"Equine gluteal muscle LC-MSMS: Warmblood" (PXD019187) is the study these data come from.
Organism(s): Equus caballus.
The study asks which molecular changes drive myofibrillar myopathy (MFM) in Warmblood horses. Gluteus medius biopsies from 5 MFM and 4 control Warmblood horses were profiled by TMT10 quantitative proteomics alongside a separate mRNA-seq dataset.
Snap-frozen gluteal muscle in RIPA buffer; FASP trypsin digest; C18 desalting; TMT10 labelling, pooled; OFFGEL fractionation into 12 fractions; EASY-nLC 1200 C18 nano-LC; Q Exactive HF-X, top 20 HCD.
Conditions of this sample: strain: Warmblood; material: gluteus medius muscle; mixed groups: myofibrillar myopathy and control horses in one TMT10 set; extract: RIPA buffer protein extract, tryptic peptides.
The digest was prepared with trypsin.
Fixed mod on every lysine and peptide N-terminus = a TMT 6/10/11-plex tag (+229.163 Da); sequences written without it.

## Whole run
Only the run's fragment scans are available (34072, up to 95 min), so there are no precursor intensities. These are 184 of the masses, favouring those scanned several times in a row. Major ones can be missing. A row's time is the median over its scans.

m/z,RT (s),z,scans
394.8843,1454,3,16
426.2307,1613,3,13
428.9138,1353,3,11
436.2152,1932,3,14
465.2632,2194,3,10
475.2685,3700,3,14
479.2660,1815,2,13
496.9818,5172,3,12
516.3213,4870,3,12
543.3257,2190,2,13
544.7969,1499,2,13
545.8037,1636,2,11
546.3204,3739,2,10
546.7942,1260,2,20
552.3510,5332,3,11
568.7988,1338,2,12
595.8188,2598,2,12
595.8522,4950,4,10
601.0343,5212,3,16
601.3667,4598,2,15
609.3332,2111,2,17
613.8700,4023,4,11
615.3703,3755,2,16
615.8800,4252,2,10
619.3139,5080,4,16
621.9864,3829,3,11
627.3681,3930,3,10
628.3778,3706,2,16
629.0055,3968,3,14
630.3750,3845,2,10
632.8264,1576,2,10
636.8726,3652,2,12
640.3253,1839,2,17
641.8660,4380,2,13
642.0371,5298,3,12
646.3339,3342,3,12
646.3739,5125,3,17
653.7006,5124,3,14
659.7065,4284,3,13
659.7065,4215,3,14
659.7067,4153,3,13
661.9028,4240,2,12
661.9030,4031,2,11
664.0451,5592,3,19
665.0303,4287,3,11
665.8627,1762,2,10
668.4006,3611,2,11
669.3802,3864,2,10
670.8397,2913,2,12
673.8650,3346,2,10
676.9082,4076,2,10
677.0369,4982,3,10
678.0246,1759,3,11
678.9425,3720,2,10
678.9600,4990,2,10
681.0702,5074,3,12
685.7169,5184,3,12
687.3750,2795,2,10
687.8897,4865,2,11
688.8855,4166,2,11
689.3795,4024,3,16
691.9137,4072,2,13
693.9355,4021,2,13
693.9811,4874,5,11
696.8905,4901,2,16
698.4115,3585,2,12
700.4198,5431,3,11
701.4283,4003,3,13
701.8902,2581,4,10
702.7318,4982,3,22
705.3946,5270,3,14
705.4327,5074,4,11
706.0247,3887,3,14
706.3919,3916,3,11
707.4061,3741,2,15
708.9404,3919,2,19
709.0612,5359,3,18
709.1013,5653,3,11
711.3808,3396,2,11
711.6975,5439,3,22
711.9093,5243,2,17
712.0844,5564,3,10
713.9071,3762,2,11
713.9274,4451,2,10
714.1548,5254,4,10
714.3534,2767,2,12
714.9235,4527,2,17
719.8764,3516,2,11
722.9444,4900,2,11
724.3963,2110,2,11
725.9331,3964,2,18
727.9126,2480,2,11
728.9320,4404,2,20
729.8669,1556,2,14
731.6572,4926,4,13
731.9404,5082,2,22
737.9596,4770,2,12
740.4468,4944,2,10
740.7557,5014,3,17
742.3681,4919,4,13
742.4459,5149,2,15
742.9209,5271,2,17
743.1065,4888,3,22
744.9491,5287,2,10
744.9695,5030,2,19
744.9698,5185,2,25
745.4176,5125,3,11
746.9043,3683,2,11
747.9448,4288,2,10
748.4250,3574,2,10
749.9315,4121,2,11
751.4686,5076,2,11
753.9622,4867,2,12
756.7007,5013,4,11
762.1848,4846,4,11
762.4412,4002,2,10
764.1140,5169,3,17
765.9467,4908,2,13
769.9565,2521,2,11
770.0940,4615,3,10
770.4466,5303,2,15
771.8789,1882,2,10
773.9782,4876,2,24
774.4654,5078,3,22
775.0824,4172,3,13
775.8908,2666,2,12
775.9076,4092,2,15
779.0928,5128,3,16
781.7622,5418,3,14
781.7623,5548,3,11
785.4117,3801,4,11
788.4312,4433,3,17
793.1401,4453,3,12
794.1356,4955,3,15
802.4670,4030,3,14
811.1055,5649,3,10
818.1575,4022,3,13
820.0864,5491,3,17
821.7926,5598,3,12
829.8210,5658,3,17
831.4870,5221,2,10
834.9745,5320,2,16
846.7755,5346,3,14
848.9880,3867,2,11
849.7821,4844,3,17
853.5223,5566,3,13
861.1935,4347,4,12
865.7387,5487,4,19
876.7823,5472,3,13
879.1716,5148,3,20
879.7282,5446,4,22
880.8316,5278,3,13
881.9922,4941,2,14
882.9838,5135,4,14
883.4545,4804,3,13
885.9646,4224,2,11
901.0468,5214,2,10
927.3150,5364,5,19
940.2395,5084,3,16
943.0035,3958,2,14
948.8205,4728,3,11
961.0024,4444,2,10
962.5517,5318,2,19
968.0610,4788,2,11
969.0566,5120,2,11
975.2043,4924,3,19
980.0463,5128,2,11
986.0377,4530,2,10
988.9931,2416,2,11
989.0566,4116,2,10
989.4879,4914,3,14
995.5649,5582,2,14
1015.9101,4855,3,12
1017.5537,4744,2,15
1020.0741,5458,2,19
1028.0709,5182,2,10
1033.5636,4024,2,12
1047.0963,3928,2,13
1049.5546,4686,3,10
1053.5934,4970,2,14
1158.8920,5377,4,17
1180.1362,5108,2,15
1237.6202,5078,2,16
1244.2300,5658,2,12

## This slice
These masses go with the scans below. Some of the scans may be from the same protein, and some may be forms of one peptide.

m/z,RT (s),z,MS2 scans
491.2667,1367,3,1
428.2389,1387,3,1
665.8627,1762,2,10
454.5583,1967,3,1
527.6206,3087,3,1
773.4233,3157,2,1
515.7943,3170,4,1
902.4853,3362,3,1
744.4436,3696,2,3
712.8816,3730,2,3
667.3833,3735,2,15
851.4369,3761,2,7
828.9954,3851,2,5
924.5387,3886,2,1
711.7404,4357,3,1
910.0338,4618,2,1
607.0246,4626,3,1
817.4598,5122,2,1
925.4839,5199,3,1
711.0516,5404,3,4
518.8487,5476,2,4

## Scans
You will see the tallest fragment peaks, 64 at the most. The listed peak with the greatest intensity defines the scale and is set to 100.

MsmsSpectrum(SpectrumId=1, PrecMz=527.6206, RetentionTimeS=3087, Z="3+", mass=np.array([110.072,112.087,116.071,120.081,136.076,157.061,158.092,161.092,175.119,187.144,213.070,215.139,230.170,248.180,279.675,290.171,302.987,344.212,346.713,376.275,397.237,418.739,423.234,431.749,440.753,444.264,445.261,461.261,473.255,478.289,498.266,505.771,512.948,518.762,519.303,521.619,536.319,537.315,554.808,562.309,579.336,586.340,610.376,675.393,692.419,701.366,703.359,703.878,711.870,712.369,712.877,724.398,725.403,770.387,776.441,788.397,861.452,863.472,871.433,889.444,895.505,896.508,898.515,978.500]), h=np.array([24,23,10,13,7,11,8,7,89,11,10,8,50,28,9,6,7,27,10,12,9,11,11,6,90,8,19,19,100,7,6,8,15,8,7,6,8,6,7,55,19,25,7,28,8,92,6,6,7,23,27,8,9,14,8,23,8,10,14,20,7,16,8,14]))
Interpretation: NEIDSTLTFRR (confident)
Fragment annotation:
imm. R-NH3 112.087
imm. F 120.081
y1-NH3 158.092
y1 175.119
TL-CO internal 187.144
TL internal 215.139
intact tag 230.170
y4(2+) 290.171
b1 344.212
y5(2+) 346.713
y6(2+) 397.237
y7-H2O(2+) 431.749
y7(2+) 440.753
a2 445.261
y3-NH3 461.261
b2 473.255
y3 478.289
y8(2+) 498.266
prec-H2O(3+) 521.619
y9(2+) 554.808
y4-NH3 562.309
y4 579.336
b3 586.340
y5-NH3 675.393
y5 692.419
b4 701.366
b10(2+) 703.878
b5-H2O 770.387
y6-NH3 776.441
b5 788.397
a6 861.452
y7-NH3 863.472
b6-H2O 871.433
b6 889.444
y8-NH3 978.500

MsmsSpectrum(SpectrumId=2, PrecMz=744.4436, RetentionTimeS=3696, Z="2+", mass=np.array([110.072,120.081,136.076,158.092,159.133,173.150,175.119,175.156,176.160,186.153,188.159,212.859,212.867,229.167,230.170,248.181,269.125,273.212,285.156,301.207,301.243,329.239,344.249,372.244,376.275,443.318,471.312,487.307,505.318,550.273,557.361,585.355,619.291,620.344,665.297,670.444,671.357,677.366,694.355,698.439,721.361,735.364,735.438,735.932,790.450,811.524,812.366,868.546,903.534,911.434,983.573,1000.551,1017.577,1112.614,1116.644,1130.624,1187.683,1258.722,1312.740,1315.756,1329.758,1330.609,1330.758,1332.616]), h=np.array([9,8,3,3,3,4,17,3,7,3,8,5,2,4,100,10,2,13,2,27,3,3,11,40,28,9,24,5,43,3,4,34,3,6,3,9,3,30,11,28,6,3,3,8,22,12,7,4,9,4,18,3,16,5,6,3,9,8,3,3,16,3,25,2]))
Interpretation: AAVNLLGDEK (confident)
Fragment annotation:
intact tag 230.170
a1 273.212
AVN internal 285.156
b1 301.207
a2 344.249
b2 372.244
y1 376.275
a3 443.318
b3 471.312
y2-H2O 487.307
y2 505.318
a4 557.361
b4 585.355
y3 620.344
a5 670.444
y4 677.366
b5 698.439
prec-H2O(2+) 735.438
prec-NH3(2+) 735.932
y5 790.450
b6 811.524
b7 868.546
y6 903.534
b8 983.573
y7-NH3 1000.551
y7 1017.577
b9 1112.614
y8 1116.644
y9 1187.683

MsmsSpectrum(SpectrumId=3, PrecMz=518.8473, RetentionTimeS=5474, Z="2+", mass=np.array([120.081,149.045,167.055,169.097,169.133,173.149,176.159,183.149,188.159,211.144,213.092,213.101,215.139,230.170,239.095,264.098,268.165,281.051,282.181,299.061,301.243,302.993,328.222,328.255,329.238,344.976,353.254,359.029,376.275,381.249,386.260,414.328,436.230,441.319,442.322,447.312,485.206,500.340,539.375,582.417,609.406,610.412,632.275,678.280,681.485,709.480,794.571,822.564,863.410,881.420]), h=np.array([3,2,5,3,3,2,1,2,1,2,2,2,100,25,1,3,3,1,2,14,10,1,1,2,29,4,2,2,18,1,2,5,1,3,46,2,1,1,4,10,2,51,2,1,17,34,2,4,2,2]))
Interpretation: VLPAVLPV (confident)
Fragment annotation:
PA internal 169.097
LP-CO internal 183.149
LP internal 211.144
y2 215.139
intact tag 230.170
PAV internal 268.165
LPA internal 282.181
a1 301.243
y3 328.222
b1 329.238
LPAV internal 381.249
a2 414.328
b2 442.322
b3 539.375
a4 582.417
b4 610.412
a5 681.485
b5 709.480
a6 794.571
b6 822.564

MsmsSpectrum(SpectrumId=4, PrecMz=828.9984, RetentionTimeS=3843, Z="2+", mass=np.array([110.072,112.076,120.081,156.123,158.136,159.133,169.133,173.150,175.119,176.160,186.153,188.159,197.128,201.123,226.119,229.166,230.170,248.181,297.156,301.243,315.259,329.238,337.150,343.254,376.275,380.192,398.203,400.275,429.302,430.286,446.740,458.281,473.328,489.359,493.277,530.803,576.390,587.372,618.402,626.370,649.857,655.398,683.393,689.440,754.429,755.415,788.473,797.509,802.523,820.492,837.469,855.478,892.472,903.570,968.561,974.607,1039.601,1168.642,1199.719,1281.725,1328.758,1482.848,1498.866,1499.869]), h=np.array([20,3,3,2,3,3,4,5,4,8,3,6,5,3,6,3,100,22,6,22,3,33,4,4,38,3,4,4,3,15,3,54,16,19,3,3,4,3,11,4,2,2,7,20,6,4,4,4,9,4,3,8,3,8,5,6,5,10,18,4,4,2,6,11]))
Interpretation: VEPQATIAEIK (confident)
Fragment annotation:
PQ internal 226.119
intact tag 230.170
PQA internal 297.156
a1 301.243
b1 329.238
y1 376.275
PQAT internal 398.203
a2 430.286
b2 458.281
y2 489.359
y3 618.402
a4 655.398
b4 683.393
y4 689.440
b5 754.429
y5 802.523
prec-NH3(2+) 820.492
b6-H2O 837.469
b6 855.478
y6 903.570
b7 968.561
y7 974.607
b8 1039.601
b9 1168.642
y9 1199.719
b10 1281.725
y10 1328.758

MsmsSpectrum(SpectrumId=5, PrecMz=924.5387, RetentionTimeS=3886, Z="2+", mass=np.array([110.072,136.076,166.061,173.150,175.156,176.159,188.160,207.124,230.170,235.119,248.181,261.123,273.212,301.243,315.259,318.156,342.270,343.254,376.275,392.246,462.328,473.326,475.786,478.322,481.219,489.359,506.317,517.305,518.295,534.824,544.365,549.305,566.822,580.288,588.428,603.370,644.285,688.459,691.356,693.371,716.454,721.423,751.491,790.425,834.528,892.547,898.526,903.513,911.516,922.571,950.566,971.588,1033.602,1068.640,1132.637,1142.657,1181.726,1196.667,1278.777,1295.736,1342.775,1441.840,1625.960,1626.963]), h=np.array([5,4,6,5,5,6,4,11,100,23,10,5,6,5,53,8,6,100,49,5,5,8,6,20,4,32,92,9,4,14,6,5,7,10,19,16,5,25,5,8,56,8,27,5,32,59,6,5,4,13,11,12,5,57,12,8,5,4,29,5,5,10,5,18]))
Interpretation: IYPLPHM(ox)YVIK (confident)
Fragment annotation:
imm. H 110.072
imm. Y 136.076
PH-CO internal 207.124
intact tag 230.170
PH internal 235.119
YP internal 261.123
a1 315.259
b1 343.254
y1 376.275
b6(2+) 475.786
a2 478.322
y2 489.359
b2 506.317
y6(2+) 518.295
y7-CH4SO(2+) 534.824
b7(2+) 549.305
y7(2+) 566.822
y3 588.428
b3 603.370
PHM(ox)YV internal 644.285
a4 688.459
b4 716.454
y4 751.491
y5-CH4SO 834.528
prec-CH4SO(2+) 892.547
y5 898.526
a6 922.571
b6 950.566
y6-CH4SO 971.588
b7-CH4SO 1033.602
y7-CH4SO 1068.640
y7 1132.637
y8-CH4SO 1181.726
b8-CH4SO 1196.667
y9-CH4SO 1278.777
b9-CH4SO 1295.736
y9 1342.775
y10-CH4SO 1441.840

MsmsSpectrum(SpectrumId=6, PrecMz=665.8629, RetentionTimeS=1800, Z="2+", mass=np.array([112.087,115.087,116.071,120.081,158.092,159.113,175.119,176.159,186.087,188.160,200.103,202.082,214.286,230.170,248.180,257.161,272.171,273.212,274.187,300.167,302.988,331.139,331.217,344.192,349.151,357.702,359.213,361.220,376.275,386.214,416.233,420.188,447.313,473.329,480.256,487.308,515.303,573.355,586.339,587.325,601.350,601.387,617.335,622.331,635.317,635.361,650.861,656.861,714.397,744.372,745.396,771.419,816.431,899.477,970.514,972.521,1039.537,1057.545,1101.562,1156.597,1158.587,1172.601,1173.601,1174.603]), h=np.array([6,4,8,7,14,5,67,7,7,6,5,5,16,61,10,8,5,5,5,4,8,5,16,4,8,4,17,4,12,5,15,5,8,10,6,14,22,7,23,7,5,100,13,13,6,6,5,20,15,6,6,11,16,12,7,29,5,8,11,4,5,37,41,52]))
Interpretation: EGVAQGQASVR (confident)
Fragment annotation:
imm. R-NH3 112.087
y1-NH3 158.092
y1 175.119
QG internal 186.087
AQ internal 200.103
intact tag 230.170
y2-NH3 257.161
y2 274.187
y6-H2O(2+) 300.167
a1 331.217
y3-NH3 344.192
b1 359.213
y3 361.220
b2 416.233
a3 487.308
b3 515.303
b4 586.339
y6 617.335
prec-H2O(2+) 656.861
b5 714.397
y7 745.396
b6 771.419
y8 816.431
b7 899.477
b8 970.514
y10 972.521
b9-H2O 1039.537
b9 1057.545

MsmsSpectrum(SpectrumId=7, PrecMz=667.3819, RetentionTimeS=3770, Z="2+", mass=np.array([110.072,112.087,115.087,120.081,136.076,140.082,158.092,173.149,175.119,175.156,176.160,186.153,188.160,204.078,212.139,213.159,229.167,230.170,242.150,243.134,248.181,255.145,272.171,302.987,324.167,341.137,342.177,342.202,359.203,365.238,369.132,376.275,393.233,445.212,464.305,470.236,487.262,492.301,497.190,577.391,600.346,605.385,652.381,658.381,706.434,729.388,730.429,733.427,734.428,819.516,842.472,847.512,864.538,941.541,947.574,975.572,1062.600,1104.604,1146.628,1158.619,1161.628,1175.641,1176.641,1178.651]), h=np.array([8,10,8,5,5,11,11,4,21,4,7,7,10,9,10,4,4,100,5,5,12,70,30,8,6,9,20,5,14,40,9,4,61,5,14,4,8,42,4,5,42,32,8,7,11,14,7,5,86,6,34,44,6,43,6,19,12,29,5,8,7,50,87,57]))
Interpretation: EQELTQK (tentative); EQLETQK (doubtful)
The peaks leave doubt about the order of one residue pair.
Fragment annotation (top candidate):
intact tag 230.170
y1 376.275
b2-NH3 470.236
b2 487.262
y3 605.385
prec-H2O(2+) 658.381
b4 729.388
y5 847.512
y6 975.572

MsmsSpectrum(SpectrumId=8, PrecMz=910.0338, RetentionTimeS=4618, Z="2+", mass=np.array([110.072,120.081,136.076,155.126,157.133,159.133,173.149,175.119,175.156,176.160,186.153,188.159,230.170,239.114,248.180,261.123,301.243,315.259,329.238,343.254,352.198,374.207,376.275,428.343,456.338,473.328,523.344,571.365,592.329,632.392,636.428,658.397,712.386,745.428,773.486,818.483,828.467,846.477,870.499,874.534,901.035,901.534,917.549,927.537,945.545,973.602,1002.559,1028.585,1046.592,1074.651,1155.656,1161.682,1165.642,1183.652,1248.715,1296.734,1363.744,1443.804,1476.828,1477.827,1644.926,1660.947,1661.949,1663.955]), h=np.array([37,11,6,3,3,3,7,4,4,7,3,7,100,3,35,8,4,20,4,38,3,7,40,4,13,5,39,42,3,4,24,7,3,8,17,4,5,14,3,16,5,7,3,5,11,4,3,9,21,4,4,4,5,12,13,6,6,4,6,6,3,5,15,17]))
Interpretation: LLDSSTVTHLFK (confident)
Fragment annotation:
imm. H 110.072
imm. F 120.081
intact tag 230.170
TH internal 239.114
a1 315.259
b1 343.254
THL internal 352.198
y1 376.275
a2 428.343
b2 456.338
y2 523.344
b3 571.365
b9(2+) 592.329
y3 636.428
b4 658.397
b5 745.428
y4 773.486
a6 818.483
b6-H2O 828.467
b6 846.477
y5 874.534
prec-H2O(2+) 901.035
prec-NH3(2+) 901.534
a7 917.549
b7-H2O 927.537
b7 945.545
y6 973.602
b8-H2O 1028.585
b8 1046.592
y7 1074.651
a9 1155.656
y8 1161.682
b9-H2O 1165.642
b9 1183.652
y9 1248.715
b10 1296.734
y10 1363.744
b11 1443.804
y11 1476.828
y11 13C 1477.827

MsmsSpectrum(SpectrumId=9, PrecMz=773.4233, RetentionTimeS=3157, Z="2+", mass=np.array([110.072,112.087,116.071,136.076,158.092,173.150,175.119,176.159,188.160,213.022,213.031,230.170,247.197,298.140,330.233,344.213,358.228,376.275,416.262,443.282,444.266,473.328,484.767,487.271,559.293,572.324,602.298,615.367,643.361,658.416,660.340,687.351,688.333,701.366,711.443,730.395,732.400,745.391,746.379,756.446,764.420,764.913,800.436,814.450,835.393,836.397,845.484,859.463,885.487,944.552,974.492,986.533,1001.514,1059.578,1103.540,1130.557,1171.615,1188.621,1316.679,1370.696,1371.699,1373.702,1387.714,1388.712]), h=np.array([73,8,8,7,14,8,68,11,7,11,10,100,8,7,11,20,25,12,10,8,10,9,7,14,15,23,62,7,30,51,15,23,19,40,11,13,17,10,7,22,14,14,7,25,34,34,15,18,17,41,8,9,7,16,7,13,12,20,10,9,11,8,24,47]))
Interpretation: QEDVIATANLSR (confident)
Fragment annotation:
imm. R-NH3 112.087
y1-NH3 158.092
y1 175.119
intact tag 230.170
a1 330.233
b1 358.228
b2 487.271
b3 602.298
b4 701.366
y7 732.400
prec-H2O(2+) 764.420
prec-NH3(2+) 764.913
b5 814.450
y8 845.484
b6 885.487
y9 944.552
b7 986.533
y10 1059.578
b9 1171.615
y11 1188.621
Another precursor seems to contribute: NVEDLSGGELQR, 2+, precursor 773.41. Ions: y3 416.262, b2 443.282, b3 572.324, b4 687.351, y7 746.379, b5 800.436, y8 859.463, y9 974.492, b8 1001.514, y10 1103.540, b9 1130.557, b11 1371.699

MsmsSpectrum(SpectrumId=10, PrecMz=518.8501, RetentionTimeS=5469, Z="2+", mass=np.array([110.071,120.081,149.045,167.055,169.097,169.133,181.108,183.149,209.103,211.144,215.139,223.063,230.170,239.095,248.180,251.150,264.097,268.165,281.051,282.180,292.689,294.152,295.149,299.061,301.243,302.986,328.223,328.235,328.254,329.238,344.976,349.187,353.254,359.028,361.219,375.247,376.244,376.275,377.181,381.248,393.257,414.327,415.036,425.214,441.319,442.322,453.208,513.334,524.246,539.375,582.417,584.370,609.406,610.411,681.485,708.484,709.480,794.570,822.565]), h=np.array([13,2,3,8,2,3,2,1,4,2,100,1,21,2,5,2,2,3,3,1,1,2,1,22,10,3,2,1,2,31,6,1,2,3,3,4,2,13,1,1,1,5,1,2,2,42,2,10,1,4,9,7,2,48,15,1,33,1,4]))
Same precursor as scan 3 and at about the same time. The peaks in common include that scan's b1, b2, b3, b4, b5, b6, y2 and y3.
Interpretation: VLPAVLPV (confident)
Fragment annotation:
PA internal 169.097
LP-CO internal 183.149
LP internal 211.144
y2 215.139
intact tag 230.170
PAV internal 268.165
LPA internal 282.180
a1 301.243
y3 328.223
b1 329.238
LPAV internal 381.248
a2 414.327
b2 442.322
b3 539.375
a4 582.417
b4 610.411
a5 681.485
b5 709.480
a6 794.570
b6 822.565

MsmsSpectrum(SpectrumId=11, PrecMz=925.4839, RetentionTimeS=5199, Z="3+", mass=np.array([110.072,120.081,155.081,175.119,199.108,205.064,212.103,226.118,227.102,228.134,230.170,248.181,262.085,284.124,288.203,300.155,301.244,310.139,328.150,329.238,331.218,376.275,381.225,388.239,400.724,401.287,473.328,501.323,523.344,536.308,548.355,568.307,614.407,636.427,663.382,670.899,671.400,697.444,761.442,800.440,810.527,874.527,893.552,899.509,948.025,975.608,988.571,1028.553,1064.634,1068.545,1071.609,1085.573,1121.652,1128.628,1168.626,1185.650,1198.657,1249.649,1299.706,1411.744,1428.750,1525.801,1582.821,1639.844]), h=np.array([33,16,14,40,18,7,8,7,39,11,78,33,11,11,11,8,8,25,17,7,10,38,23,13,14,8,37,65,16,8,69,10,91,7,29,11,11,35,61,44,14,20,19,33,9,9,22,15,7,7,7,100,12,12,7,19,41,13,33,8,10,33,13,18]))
Interpretation: TGILM(ox)LNM(ox)GGPETLGEVHDFLLR (confident)
Fragment annotation:
imm. H 110.072
imm. F 120.081
GP internal 155.081
y1 175.119
PE-CO internal 199.108
M(ox)G internal 205.064
GGP internal 212.103
PE internal 227.102
LN internal 228.134
intact tag 230.170
NM(ox) internal 262.085
GPE internal 284.124
y2 288.203
LGE internal 300.155
PET-H2O internal 310.139
PET internal 328.150
b1 331.218
b2 388.239
y6(2+) 400.724
y3 401.287
a3 473.328
b3 501.323
y4 548.355
b4 614.407
y5 663.382
b5-CH4SO 697.444
b5 761.442
y6 800.440
b6-CH4SO 810.527
b6 874.527
y7 899.509
b7 988.571
y8 1028.553
y9-NH3 1068.545
b8-CH4SO 1071.609
y9 1085.573
b9-CH4SO 1128.628
b10-CH4SO 1185.650
y10 1198.657
b10 1249.649
y11 1299.706
b12-CH4SO 1411.744
y12 1428.750
y13 1525.801
y14 1582.821
y15 1639.844

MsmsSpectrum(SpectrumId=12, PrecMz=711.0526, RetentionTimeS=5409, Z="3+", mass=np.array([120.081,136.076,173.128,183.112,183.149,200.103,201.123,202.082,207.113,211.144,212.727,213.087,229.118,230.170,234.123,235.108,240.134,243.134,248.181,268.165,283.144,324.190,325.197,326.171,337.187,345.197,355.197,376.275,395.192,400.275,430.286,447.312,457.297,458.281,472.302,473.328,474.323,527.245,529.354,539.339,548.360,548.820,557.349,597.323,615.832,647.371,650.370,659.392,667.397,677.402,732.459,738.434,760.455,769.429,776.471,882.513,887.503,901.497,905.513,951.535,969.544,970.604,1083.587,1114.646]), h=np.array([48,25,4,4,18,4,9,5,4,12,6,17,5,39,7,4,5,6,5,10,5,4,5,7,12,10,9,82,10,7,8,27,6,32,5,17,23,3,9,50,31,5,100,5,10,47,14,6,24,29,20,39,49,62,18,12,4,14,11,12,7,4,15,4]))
Interpretation: DLVPDLSNFYAQYK (confident)
Fragment annotation:
imm. F 120.081
imm. Y 136.076
LS-CO internal 173.128
LS-H2O internal 183.112
AQ internal 200.103
LS internal 201.123
SN internal 202.082
YA-CO internal 207.113
PD internal 213.087
DL internal 229.118
intact tag 230.170
YA internal 235.108
PDL internal 326.171
b1 345.197
y1 376.275
a2 430.286
b2 458.281
PDLSN internal 527.245
a3 529.354
y2 539.339
b3 557.349
y3-NH3 650.370
y3 667.397
y4 738.434
b5 769.429
b6 882.513
y5 901.497
b7-H2O 951.535
b7 969.544
b8 1083.587

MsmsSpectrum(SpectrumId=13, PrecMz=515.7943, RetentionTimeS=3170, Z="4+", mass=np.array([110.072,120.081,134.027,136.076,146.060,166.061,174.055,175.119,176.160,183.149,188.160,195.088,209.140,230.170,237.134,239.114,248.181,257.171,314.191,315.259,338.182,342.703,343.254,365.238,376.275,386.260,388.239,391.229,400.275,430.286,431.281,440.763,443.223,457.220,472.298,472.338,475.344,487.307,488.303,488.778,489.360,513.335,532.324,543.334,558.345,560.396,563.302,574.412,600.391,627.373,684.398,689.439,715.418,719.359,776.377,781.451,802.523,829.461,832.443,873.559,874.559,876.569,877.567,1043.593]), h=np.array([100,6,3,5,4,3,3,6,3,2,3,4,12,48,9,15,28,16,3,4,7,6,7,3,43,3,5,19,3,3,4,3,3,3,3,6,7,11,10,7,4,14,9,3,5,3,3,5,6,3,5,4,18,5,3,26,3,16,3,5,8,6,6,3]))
Interpretation: IGSLDNITHVPGGGHK (confident)
Fragment annotation:
imm. H 110.072
GH internal 195.088
HV-CO internal 209.140
intact tag 230.170
HV internal 237.134
TH internal 239.114
y2(2+) 257.171
y4(2+) 314.191
a1 315.259
THV internal 338.182
y5(2+) 342.703
b1 343.254
y1 376.275
y6(2+) 391.229
b2 400.275
y7(2+) 440.763
b3 487.307
y2 513.335
b4 600.391
y4 627.373
y5 684.398
b5 715.418
y6 781.451
b6 829.461
b8 1043.593

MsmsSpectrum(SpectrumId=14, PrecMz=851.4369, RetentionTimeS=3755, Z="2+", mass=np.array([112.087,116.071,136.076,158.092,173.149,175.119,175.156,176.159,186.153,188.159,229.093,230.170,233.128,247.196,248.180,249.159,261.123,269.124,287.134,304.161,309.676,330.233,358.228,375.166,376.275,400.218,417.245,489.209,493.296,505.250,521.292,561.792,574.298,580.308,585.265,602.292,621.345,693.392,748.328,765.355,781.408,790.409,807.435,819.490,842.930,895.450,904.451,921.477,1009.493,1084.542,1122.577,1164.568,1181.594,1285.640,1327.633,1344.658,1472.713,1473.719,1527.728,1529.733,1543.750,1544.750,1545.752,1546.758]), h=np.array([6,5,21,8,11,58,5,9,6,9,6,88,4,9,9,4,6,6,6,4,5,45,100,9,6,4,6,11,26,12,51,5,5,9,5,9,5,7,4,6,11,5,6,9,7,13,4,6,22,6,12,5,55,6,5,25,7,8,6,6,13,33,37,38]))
Interpretation: no reliable match

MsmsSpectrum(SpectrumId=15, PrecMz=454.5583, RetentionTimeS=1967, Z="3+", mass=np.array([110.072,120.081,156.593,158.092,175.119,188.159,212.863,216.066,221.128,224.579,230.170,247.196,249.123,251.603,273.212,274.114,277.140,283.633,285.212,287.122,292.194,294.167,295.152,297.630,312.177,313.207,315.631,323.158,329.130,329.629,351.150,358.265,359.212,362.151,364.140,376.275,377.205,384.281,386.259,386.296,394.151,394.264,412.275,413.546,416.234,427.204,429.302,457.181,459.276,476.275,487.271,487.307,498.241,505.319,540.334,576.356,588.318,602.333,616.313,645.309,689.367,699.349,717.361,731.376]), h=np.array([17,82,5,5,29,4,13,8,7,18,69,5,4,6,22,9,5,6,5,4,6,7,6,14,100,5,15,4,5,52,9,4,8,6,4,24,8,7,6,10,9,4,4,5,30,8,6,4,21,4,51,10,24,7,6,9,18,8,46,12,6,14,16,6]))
Interpretation: EGAETFADHR (confident)
Fragment annotation:
imm. H 110.072
imm. F 120.081
y2(2+) 156.593
y1-NH3 158.092
y1 175.119
TF-CO internal 221.128
intact tag 230.170
TF internal 249.123
y2-H2O 294.167
y2-NH3 295.152
y2 312.177
y5(2+) 323.158
b1 359.212
b2 416.234
y3 427.204
a3 459.276
b3 487.271
y4 498.241
a4 588.318
b4 616.313
y5 645.309
a5 689.367
b5-H2O 699.349
b5 717.361

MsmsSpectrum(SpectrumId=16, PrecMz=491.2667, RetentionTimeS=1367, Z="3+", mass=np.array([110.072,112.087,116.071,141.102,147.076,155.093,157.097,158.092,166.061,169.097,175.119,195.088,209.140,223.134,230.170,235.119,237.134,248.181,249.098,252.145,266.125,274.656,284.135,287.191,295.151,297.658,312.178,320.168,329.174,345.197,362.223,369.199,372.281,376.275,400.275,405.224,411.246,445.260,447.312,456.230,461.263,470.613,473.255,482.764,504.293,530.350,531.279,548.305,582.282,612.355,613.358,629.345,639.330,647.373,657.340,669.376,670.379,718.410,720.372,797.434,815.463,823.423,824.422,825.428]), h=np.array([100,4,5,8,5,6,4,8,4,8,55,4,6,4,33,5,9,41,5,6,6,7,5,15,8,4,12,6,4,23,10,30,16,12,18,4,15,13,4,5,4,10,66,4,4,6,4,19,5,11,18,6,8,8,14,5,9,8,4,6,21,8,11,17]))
Interpretation: DQPSPAVHVHR (confident)
Fragment annotation:
imm. H 110.072
imm. R-NH3 112.087
PA-CO internal 141.102
y1-NH3 158.092
PA internal 169.097
y1 175.119
VH-CO internal 209.140
intact tag 230.170
VH internal 237.134
y4(2+) 274.656
y2-NH3 295.151
y2 312.178
b1 345.197
PAVH internal 405.224
y3 411.246
a2 445.260
b2-NH3 456.230
b2 473.255
PAVHV internal 504.293
b8(2+) 531.279
y4 548.305
a4 629.345
b4-H2O 639.330
y5 647.373
b4 657.340
y6 718.410
a6 797.434
y7 815.463
b6 825.428

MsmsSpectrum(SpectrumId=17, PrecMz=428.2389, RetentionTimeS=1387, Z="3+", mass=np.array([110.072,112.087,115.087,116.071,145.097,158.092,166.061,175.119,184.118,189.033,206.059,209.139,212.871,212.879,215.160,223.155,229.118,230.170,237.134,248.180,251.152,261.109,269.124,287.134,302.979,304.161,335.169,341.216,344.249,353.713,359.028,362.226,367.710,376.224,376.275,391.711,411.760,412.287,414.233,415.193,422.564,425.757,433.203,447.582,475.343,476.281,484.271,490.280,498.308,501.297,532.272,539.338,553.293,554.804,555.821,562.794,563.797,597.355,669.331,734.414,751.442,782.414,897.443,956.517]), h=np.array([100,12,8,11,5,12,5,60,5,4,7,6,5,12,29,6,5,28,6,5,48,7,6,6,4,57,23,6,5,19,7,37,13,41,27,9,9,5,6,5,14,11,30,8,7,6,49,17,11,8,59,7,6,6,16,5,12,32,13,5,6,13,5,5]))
Interpretation: RDLHVEER (confident)
Fragment annotation:
imm. H 110.072
imm. R-NH3 112.087
y1-NH3 158.092
y1 175.119
HV-CO internal 209.139
DL internal 229.118
intact tag 230.170
HV internal 237.134
b2(2+) 251.152
y2-NH3 287.134
y2 304.161
y5(2+) 335.169
b4-NH3(2+) 367.710
b4(2+) 376.224
y6(2+) 391.711
y3-H2O 415.193
prec-NH3(3+) 422.564
b5(2+) 425.757
y3 433.203
b2-NH3 484.271
b6(2+) 490.280
b2 501.297
y4 532.272
b7(2+) 554.804
b3-NH3 597.355
y5 669.331
b4-NH3 734.414
b4 751.442
y6 782.414
y7 897.443

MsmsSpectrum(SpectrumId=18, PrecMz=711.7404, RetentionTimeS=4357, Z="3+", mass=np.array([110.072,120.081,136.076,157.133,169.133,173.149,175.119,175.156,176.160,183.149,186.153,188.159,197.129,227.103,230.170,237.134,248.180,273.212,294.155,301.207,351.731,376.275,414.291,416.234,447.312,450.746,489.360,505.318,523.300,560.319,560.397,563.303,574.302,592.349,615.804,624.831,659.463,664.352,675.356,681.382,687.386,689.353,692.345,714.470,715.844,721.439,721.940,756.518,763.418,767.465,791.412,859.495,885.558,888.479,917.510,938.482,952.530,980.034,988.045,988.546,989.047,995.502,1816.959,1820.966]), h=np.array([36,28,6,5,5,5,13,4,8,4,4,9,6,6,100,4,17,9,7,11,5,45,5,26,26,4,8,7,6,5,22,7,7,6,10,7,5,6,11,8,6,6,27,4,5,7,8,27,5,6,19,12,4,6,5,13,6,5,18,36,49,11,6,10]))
Interpretation: ADFEVFGPREPVLAK (confident)
Fragment annotation:
imm. F 120.081
intact tag 230.170
a1 273.212
b1 301.207
y1 376.275
b2 416.234
y2 447.312
y3 560.397
b3 563.303
b9(2+) 624.831
y4 659.463
a4 664.352
b10(2+) 689.353
b4 692.345
y11(2+) 721.439
y11(2+) 13C 721.940
y5 756.518
a5 763.418
b5 791.412
y13(2+) 859.495
y6 885.558
b6 938.482
b7 995.502

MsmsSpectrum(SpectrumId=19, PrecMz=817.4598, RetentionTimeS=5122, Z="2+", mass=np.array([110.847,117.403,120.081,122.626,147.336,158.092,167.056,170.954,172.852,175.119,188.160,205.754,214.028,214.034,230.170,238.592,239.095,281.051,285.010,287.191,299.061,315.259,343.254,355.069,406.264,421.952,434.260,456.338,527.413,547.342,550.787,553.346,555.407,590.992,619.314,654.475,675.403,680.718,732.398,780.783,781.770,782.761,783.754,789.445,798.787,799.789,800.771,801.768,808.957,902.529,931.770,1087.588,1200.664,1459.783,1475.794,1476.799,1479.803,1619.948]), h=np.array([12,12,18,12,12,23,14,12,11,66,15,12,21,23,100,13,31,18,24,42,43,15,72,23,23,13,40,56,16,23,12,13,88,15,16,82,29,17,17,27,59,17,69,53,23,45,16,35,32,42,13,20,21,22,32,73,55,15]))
Interpretation: GFLQNLLSASQAR (confident)
Fragment annotation:
imm. F 120.081
y1-NH3 158.092
y1 175.119
intact tag 230.170
b1 287.191
a2 406.264
b2 434.260
b3 547.342
y6 619.314
b4 675.403
y7 732.398
b5 789.445
prec-NH3(2+) 808.957
b6 902.529
y10 1087.588
y11 1200.664

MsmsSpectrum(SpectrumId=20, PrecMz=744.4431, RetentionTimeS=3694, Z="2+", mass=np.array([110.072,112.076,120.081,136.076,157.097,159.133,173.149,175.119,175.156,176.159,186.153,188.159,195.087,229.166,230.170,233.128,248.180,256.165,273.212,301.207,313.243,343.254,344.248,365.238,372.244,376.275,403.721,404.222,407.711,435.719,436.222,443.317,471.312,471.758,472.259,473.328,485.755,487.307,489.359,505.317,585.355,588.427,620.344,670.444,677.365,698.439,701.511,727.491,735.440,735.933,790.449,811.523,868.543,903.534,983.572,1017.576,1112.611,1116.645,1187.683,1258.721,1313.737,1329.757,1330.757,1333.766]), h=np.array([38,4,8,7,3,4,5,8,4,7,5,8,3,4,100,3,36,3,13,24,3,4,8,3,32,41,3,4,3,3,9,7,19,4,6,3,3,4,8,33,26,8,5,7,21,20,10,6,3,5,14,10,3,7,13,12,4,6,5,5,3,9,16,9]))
The same precursor as scan 2 and at about the same time. The peaks in common include that scan's y2, y3, y4, y5, y6, y7, y8 and y9.
Interpretation: AAVNLLGDEK (confident)
Fragment annotation:
intact tag 230.170
a1 273.212
b1 301.207
a2 344.248
b2 372.244
y1 376.275
a3 443.317
b3 471.312
y2-H2O 487.307
y2 505.317
b4 585.355
y3 620.344
a5 670.444
y4 677.365
b5 698.439
prec-H2O(2+) 735.440
prec-NH3(2+) 735.933
y5 790.449
b6 811.523
b7 868.543
y6 903.534
b8 983.572
y7 1017.576
b9 1112.611
y8 1116.645
y9 1187.683

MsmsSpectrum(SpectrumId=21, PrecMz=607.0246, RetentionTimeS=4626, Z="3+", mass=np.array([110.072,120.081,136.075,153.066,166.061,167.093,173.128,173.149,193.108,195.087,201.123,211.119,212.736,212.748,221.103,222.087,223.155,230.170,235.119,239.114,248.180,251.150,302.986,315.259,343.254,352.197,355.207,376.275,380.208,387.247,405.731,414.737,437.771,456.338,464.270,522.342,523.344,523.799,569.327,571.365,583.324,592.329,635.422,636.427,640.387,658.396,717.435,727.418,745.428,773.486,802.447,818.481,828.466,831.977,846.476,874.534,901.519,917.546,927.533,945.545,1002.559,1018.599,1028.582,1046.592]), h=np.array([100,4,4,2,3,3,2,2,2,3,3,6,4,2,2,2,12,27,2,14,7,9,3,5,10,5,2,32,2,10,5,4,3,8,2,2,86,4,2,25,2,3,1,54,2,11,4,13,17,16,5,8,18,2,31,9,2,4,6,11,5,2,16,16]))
Same neutral mass as scan 8, at another charge and at about the same time. The peaks in common include that scan's b7, b8, b9(2+), y1, y2, y3, y4 and y5.
Interpretation: LLDSSTVTHLFK (confident)
Fragment annotation:
imm. H 110.072
imm. F 120.081
TV-CO internal 173.128
TV internal 201.123
TH-CO internal 211.119
TH-H2O internal 221.103
HL-CO internal 223.155
intact tag 230.170
TH internal 239.114
HL internal 251.150
a1 315.259
b1 343.254
THL internal 352.197
y1 376.275
y4(2+) 387.247
y5(2+) 437.771
b2 456.338
y2 523.344
b3 571.365
b9-H2O(2+) 583.324
b9(2+) 592.329
y3 636.427
b4-H2O 640.387
b4 658.396
a5 717.435
b5-H2O 727.418
b5 745.428
y4 773.486
a6 818.481
b6-H2O 828.466
b6 846.476
y5 874.534
a7 917.546
b7-H2O 927.533
b7 945.545
a8 1018.599
b8-H2O 1028.582
b8 1046.592

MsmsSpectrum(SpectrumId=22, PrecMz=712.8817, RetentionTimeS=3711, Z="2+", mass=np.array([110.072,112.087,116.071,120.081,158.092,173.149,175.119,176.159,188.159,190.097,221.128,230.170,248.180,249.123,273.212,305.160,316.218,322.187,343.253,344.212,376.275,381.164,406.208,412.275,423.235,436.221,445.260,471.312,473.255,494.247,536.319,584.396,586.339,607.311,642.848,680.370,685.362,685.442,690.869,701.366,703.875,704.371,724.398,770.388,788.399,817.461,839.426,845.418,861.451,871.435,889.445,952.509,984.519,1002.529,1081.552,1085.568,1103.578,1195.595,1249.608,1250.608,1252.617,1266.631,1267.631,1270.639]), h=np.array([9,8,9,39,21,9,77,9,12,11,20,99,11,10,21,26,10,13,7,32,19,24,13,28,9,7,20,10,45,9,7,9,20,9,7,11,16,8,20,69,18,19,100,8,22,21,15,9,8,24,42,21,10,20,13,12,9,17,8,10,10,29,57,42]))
Relative to scan 1, this peptide measures about 156.09 Da lighter. Shared peaks include that scan's b1, b2, b3, b4, b5, b6 and y1. Shifted by that mass: that scan's y4 to 423.235 (y3 here), y5 to 536.319 (y4 here).
Interpretation: NEIDSTLTFR (confident)
Fragment annotation:
imm. R-NH3 112.087
imm. F 120.081
y1-NH3 158.092
y1 175.119
TF-CO internal 221.128
intact tag 230.170
TF internal 249.123
y2-NH3 305.160
a1 316.218
y2 322.187
b1 344.212
y3-NH3 406.208
y3 423.235
a2 445.260
b2 473.255
y4 536.319
b3 586.339
b4 701.366
prec-H2O(2+) 703.875
prec-NH3(2+) 704.371
y6 724.398
b5-H2O 770.388
b5 788.399
y7 839.426
a6 861.451
b6-H2O 871.435
b6 889.445
y8 952.509
b7-H2O 984.519
b7 1002.529
y9 1081.552
b8-H2O 1085.568
b8 1103.578

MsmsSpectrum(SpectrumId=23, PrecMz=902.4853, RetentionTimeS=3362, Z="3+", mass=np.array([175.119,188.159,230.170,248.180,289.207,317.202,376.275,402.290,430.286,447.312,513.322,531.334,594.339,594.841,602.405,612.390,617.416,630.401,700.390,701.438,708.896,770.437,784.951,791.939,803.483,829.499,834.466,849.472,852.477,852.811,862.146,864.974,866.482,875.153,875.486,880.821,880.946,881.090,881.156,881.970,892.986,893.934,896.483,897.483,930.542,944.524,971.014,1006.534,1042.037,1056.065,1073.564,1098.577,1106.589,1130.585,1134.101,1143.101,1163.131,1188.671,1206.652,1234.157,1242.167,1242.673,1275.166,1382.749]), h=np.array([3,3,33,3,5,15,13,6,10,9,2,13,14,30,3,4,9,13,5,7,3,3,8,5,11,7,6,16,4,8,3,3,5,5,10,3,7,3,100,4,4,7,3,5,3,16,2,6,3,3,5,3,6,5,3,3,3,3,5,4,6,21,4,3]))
Interpretation: SITVAQDEGIRPNTTM(ox)EGLAK (confident)
Fragment annotation:
intact tag 230.170
a1 289.207
b1 317.202
y1 376.275
a2 402.290
b2 430.286
y2 447.312
b3-H2O 513.322
b3 531.334
a4 602.405
b4-H2O 612.390
y4 617.416
b4 630.401
b11(2+) 700.390
b5 701.438
b6 829.499
y6-H2O 875.486
prec-CH4SO(3+) 881.156
prec-H2O(3+) 896.483
y7-CH4SO 930.542
b7 944.524
b8 1073.564
b9 1130.585
b11-NH3 1382.749

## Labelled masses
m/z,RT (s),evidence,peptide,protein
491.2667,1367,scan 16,DQPSPAVHVHR,Ig-like domain-containing protein (A0A3Q2GX00)
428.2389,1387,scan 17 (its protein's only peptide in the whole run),RDLHVEER,PCTP (rests on one peptide)
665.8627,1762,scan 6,EGVAQGQASVR,Ig-like domain-containing protein (A0A3Q2GX00)
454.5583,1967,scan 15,EGAETFADHR,TLN1
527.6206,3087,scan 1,NEIDSTLTFRR,SDHB
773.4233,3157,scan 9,QEDVIATANLSR,TLN1
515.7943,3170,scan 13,IGSLDNITHVPGGGHK,MAPT
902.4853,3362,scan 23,SITVAQDEGIRPNTTM(ox)EGLAK,ACAA1
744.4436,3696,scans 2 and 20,AAVNLLGDEK,REEP5
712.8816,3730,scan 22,NEIDSTLTFR,SDHB
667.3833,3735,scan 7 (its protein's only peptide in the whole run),EQELTQK (only a guess),"SDCCAG8, if the peptide is right (rests on one peptide)"
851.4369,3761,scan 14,unassigned,-
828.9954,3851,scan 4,VEPQATIAEIK,TECR
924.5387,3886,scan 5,IYPLPHM(ox)YVIK,SDHB
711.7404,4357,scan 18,ADFEVFGPREPVLAK,Ig-like domain-containing protein (A0A3Q2GX00)
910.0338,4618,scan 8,LLDSSTVTHLFK,PSMA6
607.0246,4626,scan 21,LLDSSTVTHLFK,PSMA6
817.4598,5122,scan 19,GFLQNLLSASQAR,FAH
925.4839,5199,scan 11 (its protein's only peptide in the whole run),TGILM(ox)LNM(ox)GGPETLGEVHDFLLR,FECH (rests on one peptide)
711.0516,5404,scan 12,DLVPDLSNFYAQYK,SDHB
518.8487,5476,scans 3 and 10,VLPAVLPV,FAH

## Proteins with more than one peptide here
- Scans 1, 5, 12 and 22: 4 peptides of Succinate dehydrogenase [ubiquinone] iron-sulfur subunit, mitochondrial (SDHB, A0A9L0SBP9). These scans cover residues 81-91 and 127-151 of its 289 residues.
- Scans 3, 10 and 19: 2 peptides of Fumarylacetoacetase (FAH, A0A9L0TTK0). These scans cover residues 83-95 and 412-419 of its 419 residues.
- Scans 6, 16 and 18: 3 peptides of Ig-like domain-containing protein (LOC100061707, A0A3Q2GX00). These scans cover residues 35-49, 76-86 and 108-118 of its 283 residues.
- Scans 9 and 15: 2 peptides of Talin 1 (TLN1, A0A9L0T6A2). These scans cover residues 2007-2016 and 2198-2209 of its 2644 residues.